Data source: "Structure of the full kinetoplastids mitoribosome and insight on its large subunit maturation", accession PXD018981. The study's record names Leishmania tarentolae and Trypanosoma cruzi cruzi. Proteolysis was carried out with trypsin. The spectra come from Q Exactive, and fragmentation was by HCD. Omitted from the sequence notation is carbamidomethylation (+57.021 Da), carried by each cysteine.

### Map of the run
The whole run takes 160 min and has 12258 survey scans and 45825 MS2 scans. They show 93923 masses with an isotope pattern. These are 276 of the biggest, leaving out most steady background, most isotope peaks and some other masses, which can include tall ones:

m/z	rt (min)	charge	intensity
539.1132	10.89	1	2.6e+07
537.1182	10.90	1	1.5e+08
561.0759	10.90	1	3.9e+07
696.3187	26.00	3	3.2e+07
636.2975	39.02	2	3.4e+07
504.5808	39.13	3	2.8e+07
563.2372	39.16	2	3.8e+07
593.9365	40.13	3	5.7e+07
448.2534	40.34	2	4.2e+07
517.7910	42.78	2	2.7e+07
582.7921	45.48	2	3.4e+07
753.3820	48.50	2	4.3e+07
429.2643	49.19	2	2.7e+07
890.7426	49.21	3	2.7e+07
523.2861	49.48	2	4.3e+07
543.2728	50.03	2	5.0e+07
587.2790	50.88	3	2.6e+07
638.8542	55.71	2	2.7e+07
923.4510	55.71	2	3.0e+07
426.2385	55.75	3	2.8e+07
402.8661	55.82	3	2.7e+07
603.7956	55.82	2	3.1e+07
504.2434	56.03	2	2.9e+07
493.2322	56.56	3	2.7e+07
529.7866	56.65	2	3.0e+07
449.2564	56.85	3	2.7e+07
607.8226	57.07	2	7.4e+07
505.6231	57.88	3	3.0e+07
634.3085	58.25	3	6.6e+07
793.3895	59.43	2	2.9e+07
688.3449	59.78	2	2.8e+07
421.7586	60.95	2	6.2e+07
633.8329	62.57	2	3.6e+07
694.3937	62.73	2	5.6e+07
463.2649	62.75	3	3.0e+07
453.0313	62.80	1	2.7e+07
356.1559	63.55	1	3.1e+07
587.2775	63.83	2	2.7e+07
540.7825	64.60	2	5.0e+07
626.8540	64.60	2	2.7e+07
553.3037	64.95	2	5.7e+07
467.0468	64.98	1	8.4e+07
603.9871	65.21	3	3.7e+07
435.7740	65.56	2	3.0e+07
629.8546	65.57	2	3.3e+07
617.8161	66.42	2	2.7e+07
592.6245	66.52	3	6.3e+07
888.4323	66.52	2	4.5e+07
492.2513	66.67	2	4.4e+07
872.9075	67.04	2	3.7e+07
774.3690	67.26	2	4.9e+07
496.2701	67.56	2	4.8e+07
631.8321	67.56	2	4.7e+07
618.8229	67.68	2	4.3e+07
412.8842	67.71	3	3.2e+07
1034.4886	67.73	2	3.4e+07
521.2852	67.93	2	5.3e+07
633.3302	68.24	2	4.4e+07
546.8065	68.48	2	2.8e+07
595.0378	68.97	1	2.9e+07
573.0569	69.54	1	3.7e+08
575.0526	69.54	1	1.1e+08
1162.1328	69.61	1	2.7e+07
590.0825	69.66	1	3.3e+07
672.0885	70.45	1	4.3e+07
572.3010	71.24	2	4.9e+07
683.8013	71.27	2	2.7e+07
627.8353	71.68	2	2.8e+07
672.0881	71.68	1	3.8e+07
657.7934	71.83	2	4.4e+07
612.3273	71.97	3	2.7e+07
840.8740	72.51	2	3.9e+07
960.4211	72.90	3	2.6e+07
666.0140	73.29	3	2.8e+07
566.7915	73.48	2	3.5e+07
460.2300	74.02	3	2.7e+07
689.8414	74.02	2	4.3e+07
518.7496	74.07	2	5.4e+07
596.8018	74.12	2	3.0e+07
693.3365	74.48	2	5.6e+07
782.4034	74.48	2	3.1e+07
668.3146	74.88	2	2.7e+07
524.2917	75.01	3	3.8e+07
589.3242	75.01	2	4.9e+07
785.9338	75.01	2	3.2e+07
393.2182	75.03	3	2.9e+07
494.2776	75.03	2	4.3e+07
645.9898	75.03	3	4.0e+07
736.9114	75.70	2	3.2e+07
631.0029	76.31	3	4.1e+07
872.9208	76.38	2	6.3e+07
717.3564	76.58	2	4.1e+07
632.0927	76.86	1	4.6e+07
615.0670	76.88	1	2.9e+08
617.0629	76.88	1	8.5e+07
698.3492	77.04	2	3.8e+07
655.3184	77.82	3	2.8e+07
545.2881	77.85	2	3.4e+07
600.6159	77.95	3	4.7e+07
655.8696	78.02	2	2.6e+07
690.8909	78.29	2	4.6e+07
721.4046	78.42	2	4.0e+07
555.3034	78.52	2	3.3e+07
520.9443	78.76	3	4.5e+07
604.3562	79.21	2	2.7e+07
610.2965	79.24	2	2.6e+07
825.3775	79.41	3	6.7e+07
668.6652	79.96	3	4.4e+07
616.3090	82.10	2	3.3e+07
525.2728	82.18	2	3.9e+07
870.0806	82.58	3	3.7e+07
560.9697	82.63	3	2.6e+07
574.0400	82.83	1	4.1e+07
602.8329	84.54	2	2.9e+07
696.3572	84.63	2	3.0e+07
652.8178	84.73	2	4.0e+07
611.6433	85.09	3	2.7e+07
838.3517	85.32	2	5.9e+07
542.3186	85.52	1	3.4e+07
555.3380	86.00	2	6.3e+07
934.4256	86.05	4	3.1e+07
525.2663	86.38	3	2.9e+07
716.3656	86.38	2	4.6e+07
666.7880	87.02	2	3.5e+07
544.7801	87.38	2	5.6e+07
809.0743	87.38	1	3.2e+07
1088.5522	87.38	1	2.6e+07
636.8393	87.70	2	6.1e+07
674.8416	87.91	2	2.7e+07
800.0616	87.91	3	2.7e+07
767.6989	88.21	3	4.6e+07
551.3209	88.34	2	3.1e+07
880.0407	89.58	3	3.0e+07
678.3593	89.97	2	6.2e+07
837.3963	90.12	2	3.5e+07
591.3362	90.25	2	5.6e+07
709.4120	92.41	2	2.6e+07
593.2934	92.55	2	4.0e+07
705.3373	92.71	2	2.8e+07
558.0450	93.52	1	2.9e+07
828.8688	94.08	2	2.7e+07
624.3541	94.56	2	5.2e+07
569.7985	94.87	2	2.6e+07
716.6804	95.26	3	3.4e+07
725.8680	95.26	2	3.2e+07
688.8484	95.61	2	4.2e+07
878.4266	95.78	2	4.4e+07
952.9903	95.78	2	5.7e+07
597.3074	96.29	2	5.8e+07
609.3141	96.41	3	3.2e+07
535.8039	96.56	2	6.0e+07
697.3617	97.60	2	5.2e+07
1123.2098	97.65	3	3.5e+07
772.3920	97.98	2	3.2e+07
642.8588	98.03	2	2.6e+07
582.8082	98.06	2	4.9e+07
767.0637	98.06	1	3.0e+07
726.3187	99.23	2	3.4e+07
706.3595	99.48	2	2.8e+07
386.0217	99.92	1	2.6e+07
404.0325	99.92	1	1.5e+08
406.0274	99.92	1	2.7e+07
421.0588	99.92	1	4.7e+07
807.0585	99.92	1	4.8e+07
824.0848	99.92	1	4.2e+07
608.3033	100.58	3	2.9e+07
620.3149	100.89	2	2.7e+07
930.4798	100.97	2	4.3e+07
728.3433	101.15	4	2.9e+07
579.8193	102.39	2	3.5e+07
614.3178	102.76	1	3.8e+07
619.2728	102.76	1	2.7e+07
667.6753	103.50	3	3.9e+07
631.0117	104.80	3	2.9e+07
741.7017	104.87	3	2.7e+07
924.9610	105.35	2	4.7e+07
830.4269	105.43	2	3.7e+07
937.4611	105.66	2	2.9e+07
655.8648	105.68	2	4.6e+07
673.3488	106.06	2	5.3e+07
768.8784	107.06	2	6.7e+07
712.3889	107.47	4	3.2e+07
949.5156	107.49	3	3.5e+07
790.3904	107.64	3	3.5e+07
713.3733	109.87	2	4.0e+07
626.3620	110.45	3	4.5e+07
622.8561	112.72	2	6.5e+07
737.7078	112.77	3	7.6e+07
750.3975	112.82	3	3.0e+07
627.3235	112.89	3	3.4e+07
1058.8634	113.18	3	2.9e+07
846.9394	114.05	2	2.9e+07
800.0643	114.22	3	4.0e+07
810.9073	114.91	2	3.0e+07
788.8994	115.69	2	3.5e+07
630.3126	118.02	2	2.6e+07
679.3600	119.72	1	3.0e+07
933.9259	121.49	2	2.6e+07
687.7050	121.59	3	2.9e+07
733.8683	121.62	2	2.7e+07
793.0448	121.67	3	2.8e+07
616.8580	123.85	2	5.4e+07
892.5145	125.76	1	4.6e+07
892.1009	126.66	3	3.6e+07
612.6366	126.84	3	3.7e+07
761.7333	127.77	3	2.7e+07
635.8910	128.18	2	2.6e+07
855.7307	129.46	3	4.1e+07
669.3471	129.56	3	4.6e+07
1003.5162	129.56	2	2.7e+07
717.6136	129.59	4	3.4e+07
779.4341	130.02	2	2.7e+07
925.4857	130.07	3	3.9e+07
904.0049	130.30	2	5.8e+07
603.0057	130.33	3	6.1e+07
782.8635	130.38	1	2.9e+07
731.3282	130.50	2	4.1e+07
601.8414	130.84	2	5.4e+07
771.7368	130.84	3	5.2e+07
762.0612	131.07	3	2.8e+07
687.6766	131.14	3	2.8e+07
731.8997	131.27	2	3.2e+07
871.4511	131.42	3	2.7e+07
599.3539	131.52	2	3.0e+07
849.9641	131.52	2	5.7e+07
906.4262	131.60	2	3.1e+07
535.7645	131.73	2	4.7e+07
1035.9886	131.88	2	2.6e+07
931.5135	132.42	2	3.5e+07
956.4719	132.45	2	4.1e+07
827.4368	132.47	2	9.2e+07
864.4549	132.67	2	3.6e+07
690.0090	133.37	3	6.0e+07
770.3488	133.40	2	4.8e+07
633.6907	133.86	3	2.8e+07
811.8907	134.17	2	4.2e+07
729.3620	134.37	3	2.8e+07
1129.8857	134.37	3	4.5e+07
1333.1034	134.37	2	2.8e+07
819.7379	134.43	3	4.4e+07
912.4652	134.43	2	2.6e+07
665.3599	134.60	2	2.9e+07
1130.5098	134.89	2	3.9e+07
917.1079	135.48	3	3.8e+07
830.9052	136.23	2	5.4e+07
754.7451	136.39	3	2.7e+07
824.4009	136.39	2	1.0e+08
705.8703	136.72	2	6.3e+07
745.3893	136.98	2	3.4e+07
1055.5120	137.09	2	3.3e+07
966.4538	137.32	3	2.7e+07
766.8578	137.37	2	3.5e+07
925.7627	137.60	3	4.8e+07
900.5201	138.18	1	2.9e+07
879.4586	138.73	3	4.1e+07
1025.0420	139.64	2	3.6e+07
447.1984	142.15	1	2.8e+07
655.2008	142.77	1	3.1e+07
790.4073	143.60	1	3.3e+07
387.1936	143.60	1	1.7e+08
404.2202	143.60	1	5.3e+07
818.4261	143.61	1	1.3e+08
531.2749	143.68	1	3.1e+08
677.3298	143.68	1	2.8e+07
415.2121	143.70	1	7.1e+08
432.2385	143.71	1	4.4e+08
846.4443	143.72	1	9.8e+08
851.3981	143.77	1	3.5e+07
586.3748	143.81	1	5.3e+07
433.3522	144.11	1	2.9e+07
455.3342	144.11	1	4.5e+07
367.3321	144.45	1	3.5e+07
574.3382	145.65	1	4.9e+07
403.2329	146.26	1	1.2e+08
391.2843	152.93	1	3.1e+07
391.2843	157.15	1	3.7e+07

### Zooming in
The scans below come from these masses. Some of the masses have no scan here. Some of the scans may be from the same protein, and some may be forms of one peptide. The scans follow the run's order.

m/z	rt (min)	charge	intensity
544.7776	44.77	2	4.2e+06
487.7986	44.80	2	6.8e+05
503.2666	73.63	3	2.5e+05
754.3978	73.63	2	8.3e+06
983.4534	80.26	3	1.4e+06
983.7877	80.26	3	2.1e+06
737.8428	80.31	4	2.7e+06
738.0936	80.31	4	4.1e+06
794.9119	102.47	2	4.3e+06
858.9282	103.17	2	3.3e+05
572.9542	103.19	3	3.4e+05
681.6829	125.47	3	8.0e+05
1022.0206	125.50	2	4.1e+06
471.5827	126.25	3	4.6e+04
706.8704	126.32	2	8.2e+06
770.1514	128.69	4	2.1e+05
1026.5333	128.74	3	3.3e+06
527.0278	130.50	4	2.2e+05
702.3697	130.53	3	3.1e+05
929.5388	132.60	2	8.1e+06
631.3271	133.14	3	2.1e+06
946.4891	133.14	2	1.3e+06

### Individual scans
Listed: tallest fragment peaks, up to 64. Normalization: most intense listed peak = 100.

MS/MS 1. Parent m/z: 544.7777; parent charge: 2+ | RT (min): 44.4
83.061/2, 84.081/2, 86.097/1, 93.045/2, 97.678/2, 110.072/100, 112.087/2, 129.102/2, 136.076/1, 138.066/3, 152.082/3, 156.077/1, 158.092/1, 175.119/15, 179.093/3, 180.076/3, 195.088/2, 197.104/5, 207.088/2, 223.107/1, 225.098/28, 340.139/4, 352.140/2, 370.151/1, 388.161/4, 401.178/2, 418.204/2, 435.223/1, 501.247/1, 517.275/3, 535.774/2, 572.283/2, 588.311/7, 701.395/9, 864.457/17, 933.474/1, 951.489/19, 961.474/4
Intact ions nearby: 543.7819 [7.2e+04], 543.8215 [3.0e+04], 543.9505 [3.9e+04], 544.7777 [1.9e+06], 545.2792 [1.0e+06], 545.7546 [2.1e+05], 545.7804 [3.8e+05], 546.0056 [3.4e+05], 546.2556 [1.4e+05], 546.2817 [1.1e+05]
Peptide matches:
* HSYLAVQDR - very strong, 99%
Protein: DNA photolyase, putative (LtaPh_0903600, A0A640K9A1)
Peak assignments:
ion	m/z
imm(H)	110.07
b2	225.10
y8	951.49
y7	864.46
y1	175.12
y6	701.40
y5	588.31
a2	197.10
b3	388.16
y4	517.28
prec-H2O++	535.77
b2-H2O	207.09
b5	572.28
y3-NH3	401.18
y3	418.20
imm(R-NH3)	112.09
b3-H2O	370.15
b4	501.25
imm(Y)	136.08
y8-H2O	933.47
imm(L/I)	86.10
int SYLA	435.22
y1-NH3	158.09

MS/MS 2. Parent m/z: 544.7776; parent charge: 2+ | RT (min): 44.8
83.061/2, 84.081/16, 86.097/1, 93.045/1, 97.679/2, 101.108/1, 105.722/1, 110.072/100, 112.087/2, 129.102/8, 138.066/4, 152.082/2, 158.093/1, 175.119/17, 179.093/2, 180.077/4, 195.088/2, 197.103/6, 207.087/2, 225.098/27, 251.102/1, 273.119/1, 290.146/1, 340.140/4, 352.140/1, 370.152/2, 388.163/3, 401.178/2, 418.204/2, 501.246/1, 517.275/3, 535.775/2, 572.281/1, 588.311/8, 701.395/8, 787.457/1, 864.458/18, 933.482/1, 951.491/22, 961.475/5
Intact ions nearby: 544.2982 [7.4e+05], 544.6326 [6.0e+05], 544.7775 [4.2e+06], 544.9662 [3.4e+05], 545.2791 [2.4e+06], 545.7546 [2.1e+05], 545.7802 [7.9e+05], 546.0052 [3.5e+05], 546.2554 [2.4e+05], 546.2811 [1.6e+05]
Same precursor as scan 1 and at about the same time. Recurring here: scan 1's b5, y1, y3, y4, y5, y6, y7 and y8.
Peptide matches:
* HSYLAVQDR - very strong, 99%
Protein: DNA photolyase, putative (LtaPh_0903600, A0A640K9A1)
Peak assignments:
ion	m/z
imm(H)	110.07
b2	225.10
y8	951.49
y7	864.46
y1	175.12
y6	701.40
y5	588.31
a2	197.10
b3	388.16
y4	517.28
b2-H2O	207.09
prec-H2O++	535.78
b3-H2O	370.15
y3-NH3	401.18
y3	418.20
imm(R-NH3)	112.09
b4	501.25
y1-NH3	158.09
y2-NH3	273.12
b5	572.28
imm(L/I)	86.10
y2	290.15
int SY	251.10
y8-H2O	933.48

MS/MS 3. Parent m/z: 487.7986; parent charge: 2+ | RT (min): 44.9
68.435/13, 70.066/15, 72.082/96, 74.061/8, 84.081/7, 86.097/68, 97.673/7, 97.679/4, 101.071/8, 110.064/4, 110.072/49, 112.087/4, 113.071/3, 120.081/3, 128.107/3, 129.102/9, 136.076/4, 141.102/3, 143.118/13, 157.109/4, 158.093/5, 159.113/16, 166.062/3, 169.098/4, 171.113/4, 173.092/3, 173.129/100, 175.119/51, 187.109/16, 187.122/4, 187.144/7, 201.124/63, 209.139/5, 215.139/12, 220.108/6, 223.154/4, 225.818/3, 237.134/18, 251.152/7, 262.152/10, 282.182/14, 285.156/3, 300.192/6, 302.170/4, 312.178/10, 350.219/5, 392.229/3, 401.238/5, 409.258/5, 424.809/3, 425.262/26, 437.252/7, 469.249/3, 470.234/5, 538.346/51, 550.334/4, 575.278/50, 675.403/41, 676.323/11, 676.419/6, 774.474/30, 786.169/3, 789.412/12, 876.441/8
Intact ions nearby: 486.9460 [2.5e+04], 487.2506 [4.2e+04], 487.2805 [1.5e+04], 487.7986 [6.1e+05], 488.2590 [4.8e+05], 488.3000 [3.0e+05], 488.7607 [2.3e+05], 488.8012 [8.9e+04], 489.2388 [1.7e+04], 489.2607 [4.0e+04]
Peptide matches:
* TVVHLLHR - very strong, 99%
Protein: DNA photolyase, putative (LtaPh_0903600, A0A640K9A1)
Peak assignments:
ion	m/z
a2	173.13
imm(V)	72.08
imm(L/I)	86.10
b2	201.12
y1	175.12
y4	538.35
imm(H)	110.07
y5	675.40
y6	774.47
y3	425.26
int VH	237.13
b3-H2O	282.18
y2	312.18
a1	74.06
int HL	251.15
b4	437.25
b3	300.19
int VHL	350.22
a4	409.26
int VH-CO	209.14
y1-NH3	158.09
int HL-CO	223.15
b5	550.33
y1-H2O	157.11
imm(R-NH3)	112.09

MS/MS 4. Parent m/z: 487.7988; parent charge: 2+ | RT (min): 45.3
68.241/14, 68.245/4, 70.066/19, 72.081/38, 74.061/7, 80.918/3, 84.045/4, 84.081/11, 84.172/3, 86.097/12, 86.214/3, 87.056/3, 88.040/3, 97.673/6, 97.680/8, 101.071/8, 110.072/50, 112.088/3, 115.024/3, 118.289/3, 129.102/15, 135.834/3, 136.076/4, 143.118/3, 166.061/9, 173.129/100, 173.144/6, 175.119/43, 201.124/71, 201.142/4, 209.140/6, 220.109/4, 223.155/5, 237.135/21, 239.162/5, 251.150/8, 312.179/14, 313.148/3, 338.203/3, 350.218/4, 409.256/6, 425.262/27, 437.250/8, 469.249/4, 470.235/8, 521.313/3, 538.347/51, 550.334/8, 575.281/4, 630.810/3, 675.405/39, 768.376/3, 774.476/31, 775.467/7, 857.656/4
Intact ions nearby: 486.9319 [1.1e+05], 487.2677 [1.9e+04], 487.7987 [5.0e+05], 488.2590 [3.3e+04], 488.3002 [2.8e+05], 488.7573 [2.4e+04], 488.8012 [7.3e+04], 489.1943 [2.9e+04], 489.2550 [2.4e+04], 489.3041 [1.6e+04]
The same precursor as scan 3 and at about the same time. Shared peaks include scan 3's b4, b5, y1, y2, y3, y4, y5 and y6.
Peptide matches:
* TVVHLLHR - very strong, 99%
Protein: DNA photolyase, putative (LtaPh_0903600, A0A640K9A1)
Peak assignments:
ion	m/z
a2	173.13
b2	201.12
y4	538.35
imm(H)	110.07
y1	175.12
y5	675.41
imm(V)	72.08
y6	774.48
y3	425.26
int VH	237.14
y2	312.18
imm(L/I)	86.10
b4	437.25
b5	550.33
int HL	251.15
a1	74.06
int VH-CO	209.14
a4	409.26
int HL-CO	223.16
int VHL	350.22
imm(R-NH3)	112.09
y4-NH3	521.31
y5++	338.20

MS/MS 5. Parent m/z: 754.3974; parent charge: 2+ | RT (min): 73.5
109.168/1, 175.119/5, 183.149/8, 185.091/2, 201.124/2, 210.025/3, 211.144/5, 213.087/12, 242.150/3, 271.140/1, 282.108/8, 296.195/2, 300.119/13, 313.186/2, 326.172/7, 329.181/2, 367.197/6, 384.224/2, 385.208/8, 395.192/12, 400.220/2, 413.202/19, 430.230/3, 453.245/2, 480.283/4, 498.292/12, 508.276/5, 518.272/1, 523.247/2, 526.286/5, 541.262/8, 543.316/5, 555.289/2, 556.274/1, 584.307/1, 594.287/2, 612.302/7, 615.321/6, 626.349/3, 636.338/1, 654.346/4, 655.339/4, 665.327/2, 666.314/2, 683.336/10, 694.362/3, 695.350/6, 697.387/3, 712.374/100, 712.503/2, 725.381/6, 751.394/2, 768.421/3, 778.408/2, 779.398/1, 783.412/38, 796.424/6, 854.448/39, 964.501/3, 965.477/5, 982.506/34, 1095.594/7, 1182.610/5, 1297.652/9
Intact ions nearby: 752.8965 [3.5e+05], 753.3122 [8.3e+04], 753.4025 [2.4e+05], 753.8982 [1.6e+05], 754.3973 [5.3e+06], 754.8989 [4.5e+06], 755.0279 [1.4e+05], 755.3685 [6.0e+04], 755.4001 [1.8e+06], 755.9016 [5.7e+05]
Peptide matches:
* LPDSLQAAPPSANAR - very strong, 99%
Protein: DNA photolyase, putative (LtaPh_0903600, A0A640K9A1)
Peak assignments:
ion	m/z
y7	712.37
y9	854.45
y8	783.41
y10	982.51
b4	413.20
int PDS	300.12
a5	498.29
b4-H2O	395.19
int PD	213.09
y13	1297.65
a4	385.21
int PDSLQ	541.26
a2	183.15
int PDS-H2O	282.11
b3	326.17
int PDSLQA	612.30
y11	1095.59
y6	615.32
b7	725.38
b8	796.42
y7-NH3	695.35
y10-NH3	965.48
y1	175.12
b2	211.14
y12	1182.61
b5	526.29
b5-H2O	508.28
b6	654.35
a8	768.42
a7	697.39
y7-H2O	694.36
y10-H2O	964.50
int LQ	242.15
a6	626.35
int SLQ	329.18
int LQAA	384.22
int SL	201.12
b8-H2O	778.41
int PS	185.09
int LQA	313.19
int SLQA	400.22
b6-H2O	636.34
b8-NH3	779.40
y5	518.27
int QAA	271.14

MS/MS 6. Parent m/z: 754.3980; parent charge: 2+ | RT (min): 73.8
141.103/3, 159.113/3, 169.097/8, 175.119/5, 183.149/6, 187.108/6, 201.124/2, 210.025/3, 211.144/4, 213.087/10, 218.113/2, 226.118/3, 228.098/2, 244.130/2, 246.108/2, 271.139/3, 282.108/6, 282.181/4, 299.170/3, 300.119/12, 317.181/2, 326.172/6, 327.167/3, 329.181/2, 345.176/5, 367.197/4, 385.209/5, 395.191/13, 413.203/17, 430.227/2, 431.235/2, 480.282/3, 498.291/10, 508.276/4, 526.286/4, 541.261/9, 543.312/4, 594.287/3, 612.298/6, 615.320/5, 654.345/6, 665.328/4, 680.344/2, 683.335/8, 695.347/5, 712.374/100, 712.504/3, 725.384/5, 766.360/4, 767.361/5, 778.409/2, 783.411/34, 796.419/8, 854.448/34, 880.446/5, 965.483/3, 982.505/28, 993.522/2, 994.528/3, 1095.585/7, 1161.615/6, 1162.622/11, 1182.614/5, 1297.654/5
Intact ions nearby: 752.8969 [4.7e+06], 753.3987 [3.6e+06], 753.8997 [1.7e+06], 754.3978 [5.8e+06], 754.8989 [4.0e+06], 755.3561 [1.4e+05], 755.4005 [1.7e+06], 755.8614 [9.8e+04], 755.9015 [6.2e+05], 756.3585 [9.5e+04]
The same precursor as scan 5 and at about the same time. The peaks in common include that scan's y6, y7, y8, y9, y10, y11, y12 and y13.
Peptide matches:
* LPDSLQAAPPSANAR - very strong, 99%
Protein: DNA photolyase, putative (LtaPh_0903600, A0A640K9A1)
Peak assignments:
ion	m/z
y7	712.37
y8	783.41
y9	854.45
y10	982.51
b4	413.20
b4-H2O	395.19
int PDS	300.12
a5	498.29
int PD	213.09
int PDSLQ	541.26
b8	796.42
int AP	169.10
y11	1095.59
int PDSLQA	612.30
int PDS-H2O	282.11
b6	654.35
b3	326.17
a2	183.15
y13	1297.65
b7	725.38
a4	385.21
y12	1182.61
y1	175.12
y6	615.32
y7-NH3	695.35
b5-H2O	508.28
b5	526.29
b2	211.14
int AP-CO	141.10
y10-NH3	965.48
int QAA	271.14
int SLQ	329.18
int SL	201.12
y4	431.24
b8-H2O	778.41

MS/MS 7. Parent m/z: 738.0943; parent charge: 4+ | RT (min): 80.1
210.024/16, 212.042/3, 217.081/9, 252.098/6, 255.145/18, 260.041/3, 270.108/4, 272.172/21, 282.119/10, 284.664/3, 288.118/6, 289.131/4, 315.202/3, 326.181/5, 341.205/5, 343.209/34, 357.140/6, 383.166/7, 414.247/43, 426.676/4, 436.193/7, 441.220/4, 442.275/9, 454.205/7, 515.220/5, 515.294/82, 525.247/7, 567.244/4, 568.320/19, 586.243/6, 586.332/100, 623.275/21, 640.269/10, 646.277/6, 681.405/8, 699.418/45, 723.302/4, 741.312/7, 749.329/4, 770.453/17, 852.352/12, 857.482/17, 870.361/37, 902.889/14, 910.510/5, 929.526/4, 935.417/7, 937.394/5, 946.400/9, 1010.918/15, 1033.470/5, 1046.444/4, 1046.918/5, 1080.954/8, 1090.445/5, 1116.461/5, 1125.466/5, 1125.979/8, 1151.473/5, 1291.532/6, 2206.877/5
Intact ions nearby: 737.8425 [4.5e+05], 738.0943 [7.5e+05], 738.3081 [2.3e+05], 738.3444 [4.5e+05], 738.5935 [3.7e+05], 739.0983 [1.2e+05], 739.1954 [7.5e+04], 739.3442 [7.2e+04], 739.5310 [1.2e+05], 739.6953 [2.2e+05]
Peptide matches:
* SGHTAADTEPPLHSCGGESEASALATAAPR selected as M+1 - very strong, 99%
Protein: DNA photolyase, putative (LtaPh_0903600, A0A640K9A1)
Peak assignments:
ion	m/z
y6	586.33
y5	515.29
y7	699.42
y4	414.25
b9	870.36
y3	343.21
y2	272.17
y6-H2O	568.32
y2-NH3	255.15
y9	857.48
y8	770.45
b20++	1010.92
b18++	902.89
b9-H2O	852.35
b3	282.12
b7	640.27
int DT	217.08
b19++	946.40
y7-H2O	681.41
b22-H2O++	1080.95
b5	454.21
b5-H2O	436.19
b4	383.17
b6	525.25
b8	741.31
int ADT	288.12
b23-H2O++	1116.46
y7-H2O++	341.21
b23++	1125.47
y10-H2O	910.51
y3-NH3	326.18
b19-H2O++	937.39
b8-H2O	723.30
b21++	1046.44
int ADT-H2O	270.11
b9-H2O++	426.68
y6-H2O++	284.66

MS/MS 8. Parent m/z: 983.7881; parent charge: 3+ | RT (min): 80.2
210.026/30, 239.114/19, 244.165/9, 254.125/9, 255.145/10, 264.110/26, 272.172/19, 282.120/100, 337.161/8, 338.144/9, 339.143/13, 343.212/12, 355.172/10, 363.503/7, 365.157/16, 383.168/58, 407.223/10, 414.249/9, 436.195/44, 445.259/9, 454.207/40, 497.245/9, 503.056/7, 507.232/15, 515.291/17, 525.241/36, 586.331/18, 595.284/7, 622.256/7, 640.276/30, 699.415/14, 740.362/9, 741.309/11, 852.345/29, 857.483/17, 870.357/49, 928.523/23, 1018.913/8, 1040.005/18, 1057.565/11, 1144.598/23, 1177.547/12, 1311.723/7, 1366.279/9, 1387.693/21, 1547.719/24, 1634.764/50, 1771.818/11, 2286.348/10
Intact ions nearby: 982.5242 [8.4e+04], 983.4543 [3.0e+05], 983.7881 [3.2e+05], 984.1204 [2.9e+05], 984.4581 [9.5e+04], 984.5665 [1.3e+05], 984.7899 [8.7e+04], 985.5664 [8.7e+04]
Peptide matches:
* SGHTAADTEPPLHSCGGESEASALATAAPR selected as M+1 - very strong, 99%
Protein: DNA photolyase, putative (LtaPh_0903600, A0A640K9A1)
Peak assignments:
ion	m/z
b3	282.12
b4	383.17
y17	1634.76
b9	870.36
b5-H2O	436.20
b5	454.21
b6	525.24
b7	640.28
b9-H2O	852.35
b3-H2O	264.11
y16	1547.72
y12	1144.60
y10	928.52
y15	1387.69
int HT	239.11
y2	272.17
y6	586.33
y21++	1040.01
y5	515.29
y9	857.48
b4-H2O	365.16
b6-H2O	507.23
y7	699.42
y3	343.21
b12	1177.55
b8	741.31
y11	1057.57
y18	1771.82
a4	355.17
y2-NH3	255.15
y4	414.25
a3	254.13
int PPLH	445.26
a6	497.25
b7-H2O	622.26

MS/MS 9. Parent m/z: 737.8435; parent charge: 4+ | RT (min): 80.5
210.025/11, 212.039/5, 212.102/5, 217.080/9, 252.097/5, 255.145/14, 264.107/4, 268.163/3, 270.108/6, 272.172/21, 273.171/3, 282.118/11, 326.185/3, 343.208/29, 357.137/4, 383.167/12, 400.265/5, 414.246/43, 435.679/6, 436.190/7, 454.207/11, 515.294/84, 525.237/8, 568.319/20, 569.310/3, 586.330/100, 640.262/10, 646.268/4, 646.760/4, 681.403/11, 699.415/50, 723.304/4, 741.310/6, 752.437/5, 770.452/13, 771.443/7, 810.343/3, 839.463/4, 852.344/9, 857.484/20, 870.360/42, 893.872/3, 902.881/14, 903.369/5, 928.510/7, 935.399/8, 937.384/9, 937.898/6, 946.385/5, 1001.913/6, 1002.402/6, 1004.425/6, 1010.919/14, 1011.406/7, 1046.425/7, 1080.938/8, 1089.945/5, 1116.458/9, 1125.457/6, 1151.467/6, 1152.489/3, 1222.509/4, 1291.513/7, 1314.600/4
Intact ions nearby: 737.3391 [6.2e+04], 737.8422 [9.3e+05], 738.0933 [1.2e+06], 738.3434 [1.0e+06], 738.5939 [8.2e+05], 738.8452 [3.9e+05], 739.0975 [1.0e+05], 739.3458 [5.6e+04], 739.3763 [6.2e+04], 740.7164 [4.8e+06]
Peptide matches:
* SGHTAADTEPPLHSCGGESEASALATAAPR - very strong, 99%
Protein: DNA photolyase, putative (LtaPh_0903600, A0A640K9A1)
Peak assignments:
ion	m/z
y6	586.33
y5	515.29
y7	699.42
y4	414.25
b9	870.36
y3	343.21
y2	272.17
y9	857.48
y6-H2O	568.32
b20++	1010.92
y2-NH3	255.15
b18++	902.88
y8	770.45
b4	383.17
y7-H2O	681.40
b5	454.21
b3	282.12
b7	640.26
int DT	217.08
b9-H2O	852.34
b23-H2O++	1116.46
b19-H2O++	937.38
b22-H2O++	1080.94
b6	525.24
b5-H2O	436.19
y10	928.51
b21++	1046.43
b8	741.31
b23++	1125.46
b9++	435.68
b20-H2O++	1001.91
b19++	946.39
y8-H2O	752.44
b22++	1089.95
b3-H2O	264.11
y9-H2O	839.46
b13	1314.60
b8-H2O	723.30
b18-H2O++	893.87
y3-NH3	326.19
y6-NH3	569.31

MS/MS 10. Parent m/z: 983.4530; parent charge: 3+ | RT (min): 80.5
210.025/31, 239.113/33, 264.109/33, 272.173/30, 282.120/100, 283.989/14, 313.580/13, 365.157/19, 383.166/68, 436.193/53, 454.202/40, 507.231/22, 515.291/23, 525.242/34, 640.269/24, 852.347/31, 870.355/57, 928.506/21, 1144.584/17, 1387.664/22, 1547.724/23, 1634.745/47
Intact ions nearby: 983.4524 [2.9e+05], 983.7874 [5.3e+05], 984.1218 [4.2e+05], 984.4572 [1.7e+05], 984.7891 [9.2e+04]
The same neutral mass as scan 9, at another charge and at about the same time. The peaks in common include that scan's b4, b5, b6, b7, b9, y2, y5 and y10.
Peptide matches:
* SGHTAADTEPPLHSCGGESEASALATAAPR - strong, 90%
Protein: DNA photolyase, putative (LtaPh_0903600, A0A640K9A1)
Peak assignments:
ion	m/z
b3	282.12
b4	383.17
b9	870.36
b5-H2O	436.19
y17	1634.75
b5	454.20
b6	525.24
b3-H2O	264.11
int HT	239.11
b9-H2O	852.35
y2	272.17
b7	640.27
y16	1547.72
y5	515.29
b6-H2O	507.23
y15	1387.66
y10	928.51
b4-H2O	365.16
y12	1144.58

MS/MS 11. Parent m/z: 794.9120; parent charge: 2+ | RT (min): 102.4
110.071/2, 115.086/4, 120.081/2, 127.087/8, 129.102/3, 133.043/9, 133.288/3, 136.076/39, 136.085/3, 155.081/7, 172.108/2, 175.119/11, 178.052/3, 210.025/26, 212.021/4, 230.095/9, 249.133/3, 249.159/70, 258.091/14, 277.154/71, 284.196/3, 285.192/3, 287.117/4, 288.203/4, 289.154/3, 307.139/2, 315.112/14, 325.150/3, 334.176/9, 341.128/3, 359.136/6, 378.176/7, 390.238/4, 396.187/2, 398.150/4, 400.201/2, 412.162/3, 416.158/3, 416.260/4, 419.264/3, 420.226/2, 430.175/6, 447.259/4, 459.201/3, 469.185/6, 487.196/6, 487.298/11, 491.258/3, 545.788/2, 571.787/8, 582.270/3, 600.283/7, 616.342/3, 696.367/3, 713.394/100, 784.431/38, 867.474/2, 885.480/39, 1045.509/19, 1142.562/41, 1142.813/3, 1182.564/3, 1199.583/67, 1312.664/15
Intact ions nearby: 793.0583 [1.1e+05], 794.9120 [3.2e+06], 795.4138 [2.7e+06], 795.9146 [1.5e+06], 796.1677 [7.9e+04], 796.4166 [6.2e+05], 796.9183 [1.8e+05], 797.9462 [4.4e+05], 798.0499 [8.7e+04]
Peptide matches:
* LYLGPCTAPEAQLR - very strong, 99%
Protein: DNA photolyase, putative (LtaPh_0903600, A0A640K9A1)
Peak assignments:
ion	m/z
y6	713.39
b2	277.15
a2	249.16
y11	1199.58
y10	1142.56
imm(Y)	136.08
y8	885.48
y7	784.43
y9	1045.51
y12	1312.66
int PC	258.09
int GPC	315.11
y4	487.30
y1	175.12
int YLG	334.18
int PC-CO	230.10
imm(C(cam))	133.04
y10++	571.79
int GP-CO	127.09
int GP	155.08
int PCT	359.14
int PCTA	430.18
y2	288.20
y3	416.26
b3	390.24
b4	447.26
int PCT-H2O	341.13
int GPCT	416.16
y5	616.34
y6-NH3	696.37
a4	419.26
y11-NH3	1182.56
y8-H2O	867.47

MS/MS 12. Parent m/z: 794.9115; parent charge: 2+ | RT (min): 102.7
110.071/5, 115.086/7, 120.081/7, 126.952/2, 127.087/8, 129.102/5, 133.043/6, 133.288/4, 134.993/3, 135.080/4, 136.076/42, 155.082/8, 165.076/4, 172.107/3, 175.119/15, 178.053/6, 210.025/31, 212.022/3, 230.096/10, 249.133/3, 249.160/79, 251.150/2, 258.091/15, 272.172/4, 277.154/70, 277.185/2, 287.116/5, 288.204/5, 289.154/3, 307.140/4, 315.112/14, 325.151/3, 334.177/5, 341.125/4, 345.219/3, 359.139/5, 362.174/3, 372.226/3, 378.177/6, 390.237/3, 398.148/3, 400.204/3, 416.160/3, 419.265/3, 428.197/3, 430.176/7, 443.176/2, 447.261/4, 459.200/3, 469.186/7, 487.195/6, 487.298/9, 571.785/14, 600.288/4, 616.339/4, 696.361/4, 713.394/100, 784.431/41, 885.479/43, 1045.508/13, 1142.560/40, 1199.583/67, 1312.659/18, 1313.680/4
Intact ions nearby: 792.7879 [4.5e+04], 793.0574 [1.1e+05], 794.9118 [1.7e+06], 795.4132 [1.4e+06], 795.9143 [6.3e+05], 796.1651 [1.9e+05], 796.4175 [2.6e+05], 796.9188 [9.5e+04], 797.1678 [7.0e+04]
Same precursor as scan 11 and at about the same time. Shared peaks include scan 11's y6, y7, y8, y9, y10, y10++, y11 and y12.
Peptide matches:
* LYLGPCTAPEAQLR - very strong, 99%
Protein: DNA photolyase, putative (LtaPh_0903600, A0A640K9A1)
Peak assignments:
ion	m/z
y6	713.39
a2	249.16
b2	277.15
y11	1199.58
y8	885.48
imm(Y)	136.08
y7	784.43
y10	1142.56
y12	1312.66
int PC	258.09
y1	175.12
int GPC	315.11
y10++	571.79
y9	1045.51
int PC-CO	230.10
y4	487.30
int GP	155.08
int GP-CO	127.09
int PCTA	430.18
imm(C(cam))	133.04
int PCT	359.14
int YLG	334.18
y2	288.20
b4	447.26
int PCT-H2O	341.13
y6-NH3	696.36
y5	616.34
b3	390.24
int GPCT	416.16
int LGPC	428.20
a4	419.27
b3-H2O	372.23

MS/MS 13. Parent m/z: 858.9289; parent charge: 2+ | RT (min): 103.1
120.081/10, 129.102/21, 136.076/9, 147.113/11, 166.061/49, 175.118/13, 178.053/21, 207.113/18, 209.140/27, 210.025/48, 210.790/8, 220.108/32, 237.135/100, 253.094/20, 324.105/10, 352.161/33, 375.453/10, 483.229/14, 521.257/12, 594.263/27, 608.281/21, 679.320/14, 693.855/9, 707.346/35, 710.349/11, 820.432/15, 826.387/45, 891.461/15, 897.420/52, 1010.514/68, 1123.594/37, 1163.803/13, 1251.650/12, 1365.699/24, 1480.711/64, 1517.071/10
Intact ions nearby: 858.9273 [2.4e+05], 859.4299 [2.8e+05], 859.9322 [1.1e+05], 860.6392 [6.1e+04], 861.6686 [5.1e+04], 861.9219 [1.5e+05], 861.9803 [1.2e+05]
Peptide matches:
* VHDNQLLAFASVCSR - very strong, 99%
Protein: DNA photolyase, putative (LtaPh_0903600, A0A640K9A1)
Peak assignments:
ion	m/z
b2	237.14
y9	1010.51
y13	1480.71
y8	897.42
y7	826.39
y10	1123.59
b6	707.35
b3	352.16
a2	209.14
b5	594.26
y12	1365.70
y5	608.28
int HD	253.09
b8	891.46
b7	820.43
y6	679.32
y1	175.12
y11	1251.65
imm(F)	120.08

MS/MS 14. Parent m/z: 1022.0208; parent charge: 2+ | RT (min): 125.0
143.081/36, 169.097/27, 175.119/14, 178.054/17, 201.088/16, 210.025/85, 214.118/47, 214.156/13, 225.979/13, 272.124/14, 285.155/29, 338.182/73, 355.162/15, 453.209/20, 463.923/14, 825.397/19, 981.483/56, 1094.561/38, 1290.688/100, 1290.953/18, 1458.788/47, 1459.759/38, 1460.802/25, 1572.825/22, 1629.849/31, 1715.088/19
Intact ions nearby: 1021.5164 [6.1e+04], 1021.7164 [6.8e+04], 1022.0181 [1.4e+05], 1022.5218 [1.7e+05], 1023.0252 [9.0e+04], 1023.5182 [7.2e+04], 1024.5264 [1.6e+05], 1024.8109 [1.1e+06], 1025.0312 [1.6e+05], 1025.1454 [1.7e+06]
Peptide matches:
* AAAAEGGGPAPVIGVCVLDYR - very strong, 99%
Protein: DNA photolyase, putative (LtaPh_0903600, A0A640K9A1)
Peak assignments:
ion	m/z
y11	1290.69
y2	338.18
y8	981.48
b3	214.12
y13	1458.79
y9	1094.56
b2	143.08
y16	1629.85
b4	285.16
int PA	169.10
y15	1572.83
y3	453.21
y6	825.40
int AE	201.09
y1	175.12
int AAE	272.12

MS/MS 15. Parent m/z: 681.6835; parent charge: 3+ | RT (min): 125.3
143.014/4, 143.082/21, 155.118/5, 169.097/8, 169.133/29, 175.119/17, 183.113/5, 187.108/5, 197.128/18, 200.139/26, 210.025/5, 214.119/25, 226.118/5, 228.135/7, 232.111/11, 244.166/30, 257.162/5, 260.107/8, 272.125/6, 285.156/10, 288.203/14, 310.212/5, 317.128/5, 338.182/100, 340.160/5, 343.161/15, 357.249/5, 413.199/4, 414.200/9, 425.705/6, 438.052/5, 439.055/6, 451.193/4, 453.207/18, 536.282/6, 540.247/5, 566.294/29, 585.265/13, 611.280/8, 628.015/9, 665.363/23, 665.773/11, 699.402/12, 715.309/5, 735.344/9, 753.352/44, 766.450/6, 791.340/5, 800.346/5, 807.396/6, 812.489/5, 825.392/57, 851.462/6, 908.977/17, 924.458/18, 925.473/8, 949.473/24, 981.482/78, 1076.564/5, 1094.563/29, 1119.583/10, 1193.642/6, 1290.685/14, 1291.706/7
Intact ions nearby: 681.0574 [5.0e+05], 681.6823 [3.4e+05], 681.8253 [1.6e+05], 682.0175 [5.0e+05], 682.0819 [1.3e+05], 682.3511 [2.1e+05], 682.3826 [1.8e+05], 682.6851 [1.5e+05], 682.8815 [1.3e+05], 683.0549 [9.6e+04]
Same neutral mass as scan 14, in a different charge state and at about the same time. Recurring here: scan 14's b4, y1, y2, y3, y6, y8, y9 and y11.
Peptide matches:
* AAAAEGGGPAPVIGVCVLDYR - very strong, 99%
Protein: DNA photolyase, putative (LtaPh_0903600, A0A640K9A1)
Peak assignments:
ion	m/z
y2	338.18
y8	981.48
y6	825.39
b10	753.35
y4	566.29
int PV-CO	169.13
y9	1094.56
b3	214.12
b12	949.47
y5	665.36
b2	143.08
y3	453.21
int PV	197.13
y7	924.46
y1	175.12
int AAAE	343.16
y11	1290.69
b8	585.27
int VC-CO	232.11
b4	285.16
b14	1119.58
b10-H2O	735.34
b5	414.20
int VC	260.11
int PA	169.10
int AAE	272.13
y10	1193.64
int GVC	317.13
int PVI	310.21
y9-H2O	1076.56
int GPA	226.12
a4	257.16
y6++	413.20

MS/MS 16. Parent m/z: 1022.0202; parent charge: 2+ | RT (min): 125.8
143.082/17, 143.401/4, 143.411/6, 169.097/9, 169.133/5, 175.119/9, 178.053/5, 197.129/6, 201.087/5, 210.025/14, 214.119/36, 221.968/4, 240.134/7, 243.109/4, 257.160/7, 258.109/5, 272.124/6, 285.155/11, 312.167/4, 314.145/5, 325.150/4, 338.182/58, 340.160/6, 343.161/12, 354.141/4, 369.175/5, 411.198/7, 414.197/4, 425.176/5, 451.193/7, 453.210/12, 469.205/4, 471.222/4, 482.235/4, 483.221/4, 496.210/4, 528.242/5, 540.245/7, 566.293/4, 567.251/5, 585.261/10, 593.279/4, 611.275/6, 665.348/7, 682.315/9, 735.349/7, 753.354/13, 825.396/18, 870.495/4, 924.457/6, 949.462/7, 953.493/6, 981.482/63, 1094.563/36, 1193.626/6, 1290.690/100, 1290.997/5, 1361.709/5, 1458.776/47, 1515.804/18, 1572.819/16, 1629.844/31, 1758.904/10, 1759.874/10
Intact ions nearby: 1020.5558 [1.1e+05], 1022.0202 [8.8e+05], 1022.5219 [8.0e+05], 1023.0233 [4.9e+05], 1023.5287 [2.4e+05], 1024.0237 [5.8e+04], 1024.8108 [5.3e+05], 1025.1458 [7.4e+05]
Same precursor as scan 14. Recurring here: scan 14's y3, y6, y8, y9, y11, y13, y15 and y16.
Peptide matches:
* AAAAEGGGPAPVIGVCVLDYR - very strong, 99%
Protein: DNA photolyase, putative (LtaPh_0903600, A0A640K9A1)
Peak assignments:
ion	m/z
y11	1290.69
y8	981.48
y2	338.18
y13	1458.78
b3	214.12
y9	1094.56
y16	1629.84
y6	825.40
y14	1515.80
b2	143.08
y15	1572.82
b10	753.35
y3	453.21
int AAAE	343.16
b4	285.16
b8	585.26
y17	1758.90
y1	175.12
int PA	169.10
b9	682.32
b10-H2O	735.35
b12	949.46
a4	257.16
int AAE	272.12
y10	1193.63
int PV	197.13
y7	924.46
y12	1361.71
b8-H2O	567.25
int AEG	258.11
int AE	201.09
int PV-CO	169.13
b7	528.24
b5	414.20
y4	566.29
b6	471.22

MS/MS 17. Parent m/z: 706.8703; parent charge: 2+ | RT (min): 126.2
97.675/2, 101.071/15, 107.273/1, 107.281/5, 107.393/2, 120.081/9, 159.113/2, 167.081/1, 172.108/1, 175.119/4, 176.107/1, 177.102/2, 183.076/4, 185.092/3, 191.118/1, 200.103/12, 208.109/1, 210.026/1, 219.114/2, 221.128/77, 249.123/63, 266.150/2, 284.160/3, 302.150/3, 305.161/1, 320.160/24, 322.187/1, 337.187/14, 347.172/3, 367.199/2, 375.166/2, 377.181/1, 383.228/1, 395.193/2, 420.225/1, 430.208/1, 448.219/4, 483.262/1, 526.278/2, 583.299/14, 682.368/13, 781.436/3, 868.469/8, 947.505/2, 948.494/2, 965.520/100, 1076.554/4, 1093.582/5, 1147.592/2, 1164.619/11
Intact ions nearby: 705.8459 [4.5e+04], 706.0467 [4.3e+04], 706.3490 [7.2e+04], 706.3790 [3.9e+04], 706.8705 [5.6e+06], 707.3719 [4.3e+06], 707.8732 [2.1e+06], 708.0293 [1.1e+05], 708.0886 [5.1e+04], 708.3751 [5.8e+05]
Peptide matches:
* TFAQPSVVGGFFR - very strong, 99%
Protein: DNA photolyase, putative (LtaPh_0903600, A0A640K9A1)
Peak assignments:
ion	m/z
y9	965.52
a2	221.13
b2	249.12
b3	320.16
imm(Q)	101.07
y5	583.30
y6	682.37
int AQ	200.10
y11	1164.62
imm(F)	120.08
y8	868.47
y10	1093.58
y1	175.12
b4	448.22
y10-NH3	1076.55
b3-H2O	302.15
y7	781.44
int PSV	284.16
int FAQ	347.17
int PS	185.09
y9-NH3	948.49
int PSV-H2O	266.15
y11-NH3	1147.59
int FA	219.11
y9-H2O	947.51
y4	526.28
a4	420.23
y2	322.19
int AQ-CO	172.11
int PS-H2O	167.08
b4-H2O	430.21
y9++	483.26
y2-NH3	305.16
int PSVV	383.23
int FA-CO	191.12

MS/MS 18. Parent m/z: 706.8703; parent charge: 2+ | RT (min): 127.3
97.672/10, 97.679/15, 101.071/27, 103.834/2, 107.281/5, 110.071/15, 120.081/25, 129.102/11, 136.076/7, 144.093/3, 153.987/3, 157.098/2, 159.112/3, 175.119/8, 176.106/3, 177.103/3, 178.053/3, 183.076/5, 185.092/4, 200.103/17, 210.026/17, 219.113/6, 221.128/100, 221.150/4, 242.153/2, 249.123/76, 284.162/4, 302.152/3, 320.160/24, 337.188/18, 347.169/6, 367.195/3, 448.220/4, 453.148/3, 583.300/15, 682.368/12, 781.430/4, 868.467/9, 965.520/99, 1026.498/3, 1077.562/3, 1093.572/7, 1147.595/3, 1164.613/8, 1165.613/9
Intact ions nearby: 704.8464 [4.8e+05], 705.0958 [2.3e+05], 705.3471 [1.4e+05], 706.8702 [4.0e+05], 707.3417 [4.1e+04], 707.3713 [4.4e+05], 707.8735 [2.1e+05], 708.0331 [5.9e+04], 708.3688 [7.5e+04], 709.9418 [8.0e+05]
The same precursor as scan 17. The peaks in common include scan 17's y1, y5, y6, y7, y8, y9, y10 and y11.
Peptide matches:
* TFAQPSVVGGFFR - very strong, 99%
Protein: DNA photolyase, putative (LtaPh_0903600, A0A640K9A1)
Peak assignments:
ion	m/z
a2	221.13
y9	965.52
b2	249.12
imm(Q)	101.07
imm(F)	120.08
b3	320.16
int AQ	200.10
y5	583.30
y6	682.37
int VG-CO	129.10
y11 isotope	1165.61
y8	868.47
y1	175.12
y11	1164.61
y10	1093.57
int FA	219.11
int FAQ	347.17
int PS	185.09
int PSV	284.16
b4	448.22
y7	781.43
b3-H2O	302.15
y11-NH3	1147.60
int VG	157.10

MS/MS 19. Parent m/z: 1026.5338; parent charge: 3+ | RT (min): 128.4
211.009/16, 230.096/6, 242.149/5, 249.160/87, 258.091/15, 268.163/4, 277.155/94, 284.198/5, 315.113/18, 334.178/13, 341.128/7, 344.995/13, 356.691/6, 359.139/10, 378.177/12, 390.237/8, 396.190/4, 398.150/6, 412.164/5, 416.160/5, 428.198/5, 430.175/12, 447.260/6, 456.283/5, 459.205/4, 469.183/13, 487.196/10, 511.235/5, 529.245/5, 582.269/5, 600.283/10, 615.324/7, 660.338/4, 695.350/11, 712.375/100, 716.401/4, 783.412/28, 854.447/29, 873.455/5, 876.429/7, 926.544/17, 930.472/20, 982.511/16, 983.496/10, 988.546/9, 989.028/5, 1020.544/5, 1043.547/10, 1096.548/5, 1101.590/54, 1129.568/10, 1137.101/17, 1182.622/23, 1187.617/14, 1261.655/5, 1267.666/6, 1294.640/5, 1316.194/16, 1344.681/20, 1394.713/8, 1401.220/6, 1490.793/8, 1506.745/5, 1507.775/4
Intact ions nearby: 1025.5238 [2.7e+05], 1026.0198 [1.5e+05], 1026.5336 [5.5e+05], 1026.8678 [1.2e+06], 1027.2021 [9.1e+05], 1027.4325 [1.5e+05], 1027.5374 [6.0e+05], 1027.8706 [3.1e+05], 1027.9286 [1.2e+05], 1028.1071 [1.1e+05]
Compared with scan 11, the neutral mass is about 1488.77 Da heavier. Shared peaks include that scan's b2, b3 and b4. Moved by the same mass, divided by the ion's charge: that scan's y10++ to 1316.19 (y25++ here).
Peptide matches:
* LYLGPCTAPEAQLRLPDSLQAAPPSANAR - very strong, 99%
Protein: DNA photolyase, putative (LtaPh_0903600, A0A640K9A1)
Peak assignments:
ion	m/z
y7	712.38
b2	277.16
a2	249.16
y21++	1101.59
y9	854.45
y8	783.41
y12	1182.62
y26++	1344.68
int GPC	315.11
y22++	1137.10
y10	982.51
y25++	1316.19
int PC	258.09
y23++	1187.62
int YLG	334.18
int PCTA	430.18
y7-NH3	695.35
int PCT	359.14
b18-NH3++	983.50
y19++	988.55
b3	390.24
y14	1394.71
y6	615.32
int PCT-H2O	341.13
b8	876.43
y24++	1267.67
b4	447.26
y27++	1401.22
y7++	356.69
int PC-CO	230.10
prec-H2O+++	1020.54
int LGPC	428.20
int GPCT	416.16
int QL	242.15
int LGP	268.16
y15	1507.78

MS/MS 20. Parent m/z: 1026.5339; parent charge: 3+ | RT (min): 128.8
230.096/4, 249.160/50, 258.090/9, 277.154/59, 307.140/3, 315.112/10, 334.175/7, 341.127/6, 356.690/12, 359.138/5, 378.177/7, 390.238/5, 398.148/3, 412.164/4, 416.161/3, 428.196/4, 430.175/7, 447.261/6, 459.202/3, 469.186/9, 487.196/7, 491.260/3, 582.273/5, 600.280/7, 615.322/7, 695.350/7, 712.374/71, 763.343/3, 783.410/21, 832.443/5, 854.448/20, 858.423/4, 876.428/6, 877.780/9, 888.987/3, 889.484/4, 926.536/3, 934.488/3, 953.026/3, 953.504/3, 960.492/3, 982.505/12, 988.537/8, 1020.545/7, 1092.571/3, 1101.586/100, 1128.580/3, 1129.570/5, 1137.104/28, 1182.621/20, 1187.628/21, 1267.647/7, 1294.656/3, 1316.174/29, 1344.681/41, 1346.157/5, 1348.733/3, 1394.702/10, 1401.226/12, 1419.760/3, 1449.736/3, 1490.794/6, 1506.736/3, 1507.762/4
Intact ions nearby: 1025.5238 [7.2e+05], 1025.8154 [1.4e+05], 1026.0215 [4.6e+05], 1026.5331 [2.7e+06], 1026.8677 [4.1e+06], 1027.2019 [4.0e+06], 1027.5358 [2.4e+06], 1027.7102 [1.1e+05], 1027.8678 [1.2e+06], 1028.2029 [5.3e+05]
The same precursor as scan 19 and at about the same time. The peaks in common include scan 19's y19++, y21++, y22++, y23++, y24++, y25++, y26++ and y27++.
Peptide matches:
* LYLGPCTAPEAQLRLPDSLQAAPPSANAR - very strong, 99%
Protein: DNA photolyase, putative (LtaPh_0903600, A0A640K9A1)
Peak assignments:
ion	m/z
y21++	1101.59
y7	712.37
b2	277.15
a2	249.16
y26++	1344.68
y25++	1316.17
y22++	1137.10
y23++	1187.63
y8	783.41
y12	1182.62
y9	854.45
y7++	356.69
y27++	1401.23
y10	982.51
int GPC	315.11
y14	1394.70
int PC	258.09
y19++	988.54
int PCTA	430.18
int YLG	334.18
y24++	1267.65
y6	615.32
y7-NH3	695.35
b4	447.26
b8	876.43
int PCT-H2O	341.13
b3	390.24
int PCT	359.14
y16++	832.44
int PC-CO	230.10
int LGPC	428.20
b8-H2O	858.42
y17++ isotope	889.48
y18++	953.03
y27+++	934.49
y22-NH3++	1128.58
y21-H2O++	1092.57
int GPCT	416.16
y17++	888.99

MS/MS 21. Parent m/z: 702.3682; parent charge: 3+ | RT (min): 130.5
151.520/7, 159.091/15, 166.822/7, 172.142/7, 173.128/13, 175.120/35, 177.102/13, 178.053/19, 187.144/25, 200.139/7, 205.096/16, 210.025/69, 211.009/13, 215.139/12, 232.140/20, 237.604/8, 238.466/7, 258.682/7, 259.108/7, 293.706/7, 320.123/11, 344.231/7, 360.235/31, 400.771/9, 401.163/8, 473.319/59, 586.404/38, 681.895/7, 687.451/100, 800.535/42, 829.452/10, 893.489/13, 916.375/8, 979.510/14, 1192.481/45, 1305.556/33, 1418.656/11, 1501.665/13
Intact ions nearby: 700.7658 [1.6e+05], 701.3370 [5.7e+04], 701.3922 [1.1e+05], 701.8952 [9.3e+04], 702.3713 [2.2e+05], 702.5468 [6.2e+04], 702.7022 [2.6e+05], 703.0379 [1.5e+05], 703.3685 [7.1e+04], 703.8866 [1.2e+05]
Peptide matches:
* FGDDVERDEELLTILKGR - very strong, 99%
Protein: DNA photolyase, putative (LtaPh_0903600, A0A640K9A1)
Peak assignments:
ion	m/z
y6	687.45
y4	473.32
b10	1192.48
y7	800.54
y5	586.40
y1	175.12
b11	1305.56
y3	360.24
int LT-CO	187.14
y2	232.14
b2	205.10
y17++	979.51
b13-H2O	1501.67
a2	177.10
y15++	893.49
int LT	215.14
b12	1418.66
b3	320.12
y7++	400.77
b8-H2O	916.38
y5++	293.71
y6++	344.23

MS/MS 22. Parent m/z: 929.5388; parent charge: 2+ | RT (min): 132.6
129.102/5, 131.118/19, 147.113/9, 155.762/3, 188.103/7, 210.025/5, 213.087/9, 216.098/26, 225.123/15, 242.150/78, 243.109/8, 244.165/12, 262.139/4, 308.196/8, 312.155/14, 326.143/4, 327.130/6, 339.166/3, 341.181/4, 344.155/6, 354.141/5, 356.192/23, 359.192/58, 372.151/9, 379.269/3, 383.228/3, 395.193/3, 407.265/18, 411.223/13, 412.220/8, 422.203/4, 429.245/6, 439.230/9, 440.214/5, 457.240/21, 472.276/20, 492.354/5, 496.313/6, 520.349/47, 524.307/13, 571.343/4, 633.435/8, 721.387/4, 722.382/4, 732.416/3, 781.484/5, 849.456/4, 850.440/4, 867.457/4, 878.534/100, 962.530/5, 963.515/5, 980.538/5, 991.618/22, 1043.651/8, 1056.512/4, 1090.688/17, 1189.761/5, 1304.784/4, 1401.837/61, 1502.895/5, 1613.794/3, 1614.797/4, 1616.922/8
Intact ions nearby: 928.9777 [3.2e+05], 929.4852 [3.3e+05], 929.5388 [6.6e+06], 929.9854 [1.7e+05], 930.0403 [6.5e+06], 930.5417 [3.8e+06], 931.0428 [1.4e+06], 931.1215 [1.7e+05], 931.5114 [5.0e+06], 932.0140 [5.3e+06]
Peptide matches:
* LQNTPDVVLPPLVIPDK - very strong, 99%
Protein: DNA photolyase, putative (LtaPh_0903600, A0A640K9A1)
Peak assignments:
ion	m/z
y8	878.53
b2	242.15
y13	1401.84
y3	359.19
int PPLVI	520.35
int NT	216.10
b3	356.19
y9	991.62
b4	457.24
y4	472.28
int VLPP	407.27
y10	1090.69
b2-NH3	225.12
int PDV	312.16
int PDVVL	524.31
int PDVV	411.22
b4-H2O	439.23
y1	147.11
int PD	213.09
y15	1616.92
int LPP	308.20
int QN	243.11
int NT-CO	188.10
y9++	496.31
int QNT	344.16
a4	429.25
b9	980.54
y11	1189.76
y1-H2O	129.10
b9-H2O	962.53
b4-NH3	440.21
y14	1502.90
y7	781.48
b9-NH3	963.52
y5	571.34
y2	262.14
int QNT-H2O	326.14
b8	867.46
y12	1304.78
y3-H2O	341.18
b3-NH3	339.17

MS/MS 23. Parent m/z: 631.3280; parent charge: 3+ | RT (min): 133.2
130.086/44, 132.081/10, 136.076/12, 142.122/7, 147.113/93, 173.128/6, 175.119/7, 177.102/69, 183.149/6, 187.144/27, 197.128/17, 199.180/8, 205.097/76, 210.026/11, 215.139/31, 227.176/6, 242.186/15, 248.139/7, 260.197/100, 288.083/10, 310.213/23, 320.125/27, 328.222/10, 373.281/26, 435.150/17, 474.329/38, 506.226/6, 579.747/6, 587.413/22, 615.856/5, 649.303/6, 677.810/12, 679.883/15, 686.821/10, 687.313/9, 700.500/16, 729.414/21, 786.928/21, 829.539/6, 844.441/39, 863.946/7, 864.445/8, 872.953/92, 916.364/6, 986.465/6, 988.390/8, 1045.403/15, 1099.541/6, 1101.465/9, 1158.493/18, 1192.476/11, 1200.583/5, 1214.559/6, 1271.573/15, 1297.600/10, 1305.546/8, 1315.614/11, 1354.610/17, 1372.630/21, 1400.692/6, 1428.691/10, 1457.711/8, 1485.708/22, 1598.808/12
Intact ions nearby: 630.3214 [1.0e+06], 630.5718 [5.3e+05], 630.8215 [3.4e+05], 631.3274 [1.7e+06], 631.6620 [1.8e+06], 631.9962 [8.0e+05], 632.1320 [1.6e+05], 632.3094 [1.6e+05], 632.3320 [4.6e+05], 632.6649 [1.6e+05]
Compared with scan 21, this peptide measures about 213.12 Da lighter. The peaks in common include scan 21's b2, b3 and b10. Moved by the same mass, divided by the ion's charge: scan 21's y3 to 147.11 (y1 here), y4 to 260.20 (y2 here), y5 to 373.28 (y3 here), y5++ to 187.14 (y3++ here), y6 to 474.33 (y4 here).
Peptide matches:
* FGDDVERDEELLTILK - very strong, 99%
Protein: DNA photolyase, putative (LtaPh_0903600, A0A640K9A1)
Peak assignments:
ion	m/z
y2	260.20
y1	147.11
y15++	872.95
b2	205.10
a2	177.10
y1-NH3	130.09
y14++	844.44
y4	474.33
int LT	215.14
b3	320.13
y3++	187.14
y3	373.28
int LLT-H2O	310.21
y5	587.41
y13++	786.93
y12++	729.41
int LT-H2O	197.13
b4	435.15
y6	700.50
y11++	679.88
y2-H2O	242.19
b10	1192.48
int LLT	328.22
int GDD	288.08
y15-H2O++ isotope	864.45
int LL-CO	199.18
y15-H2O++	863.95
y7	829.54
int LL	227.18

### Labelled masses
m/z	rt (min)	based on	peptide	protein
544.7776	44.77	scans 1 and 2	HSYLAVQDR	DNA photolyase, putative (A0A640K9A1)
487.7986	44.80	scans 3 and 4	TVVHLLHR	DNA photolyase, putative (A0A640K9A1)
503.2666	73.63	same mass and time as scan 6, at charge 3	LPDSLQAAPPSANAR	DNA photolyase, putative (A0A640K9A1)
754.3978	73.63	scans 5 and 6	LPDSLQAAPPSANAR	DNA photolyase, putative (A0A640K9A1)
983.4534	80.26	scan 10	SGHTAADTEPPLHSCGGESEASALATAAPR	DNA photolyase, putative (A0A640K9A1)
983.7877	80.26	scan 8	SGHTAADTEPPLHSCGGESEASALATAAPR selected as M+1	DNA photolyase, putative (A0A640K9A1)
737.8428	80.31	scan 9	SGHTAADTEPPLHSCGGESEASALATAAPR	DNA photolyase, putative (A0A640K9A1)
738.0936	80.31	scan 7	SGHTAADTEPPLHSCGGESEASALATAAPR selected as M+1	DNA photolyase, putative (A0A640K9A1)
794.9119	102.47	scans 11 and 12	LYLGPCTAPEAQLR	DNA photolyase, putative (A0A640K9A1)
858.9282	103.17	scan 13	VHDNQLLAFASVCSR	DNA photolyase, putative (A0A640K9A1)
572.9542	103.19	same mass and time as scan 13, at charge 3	VHDNQLLAFASVCSR	DNA photolyase, putative (A0A640K9A1)
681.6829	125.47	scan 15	AAAAEGGGPAPVIGVCVLDYR	DNA photolyase, putative (A0A640K9A1)
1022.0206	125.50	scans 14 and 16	AAAAEGGGPAPVIGVCVLDYR	DNA photolyase, putative (A0A640K9A1)
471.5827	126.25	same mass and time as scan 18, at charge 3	TFAQPSVVGGFFR	DNA photolyase, putative (A0A640K9A1)
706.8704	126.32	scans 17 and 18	TFAQPSVVGGFFR	DNA photolyase, putative (A0A640K9A1)
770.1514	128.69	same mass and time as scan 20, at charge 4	LYLGPCTAPEAQLRLPDSLQAAPPSANAR	DNA photolyase, putative (A0A640K9A1)
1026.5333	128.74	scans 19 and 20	LYLGPCTAPEAQLRLPDSLQAAPPSANAR	DNA photolyase, putative (A0A640K9A1)
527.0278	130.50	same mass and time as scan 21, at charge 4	FGDDVERDEELLTILKGR	DNA photolyase, putative (A0A640K9A1)
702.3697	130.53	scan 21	FGDDVERDEELLTILKGR	DNA photolyase, putative (A0A640K9A1)
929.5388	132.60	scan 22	LQNTPDVVLPPLVIPDK	DNA photolyase, putative (A0A640K9A1)
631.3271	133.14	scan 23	FGDDVERDEELLTILK	DNA photolyase, putative (A0A640K9A1)
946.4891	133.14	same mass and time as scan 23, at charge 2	FGDDVERDEELLTILK	DNA photolyase, putative (A0A640K9A1)

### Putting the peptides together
- Scans 1, 2, 3, 4, 5, 6, 7, 8, 9, 10, 11, 12, 13, 14, 15, 16, 17, 18, 19, 20, 21, 22 and 23: 12 peptides of DNA photolyase, putative (LtaPh_0903600, A0A640K9A1). These scans cover residues 256-273, 277-369 and 386-434 of its 1078 residues.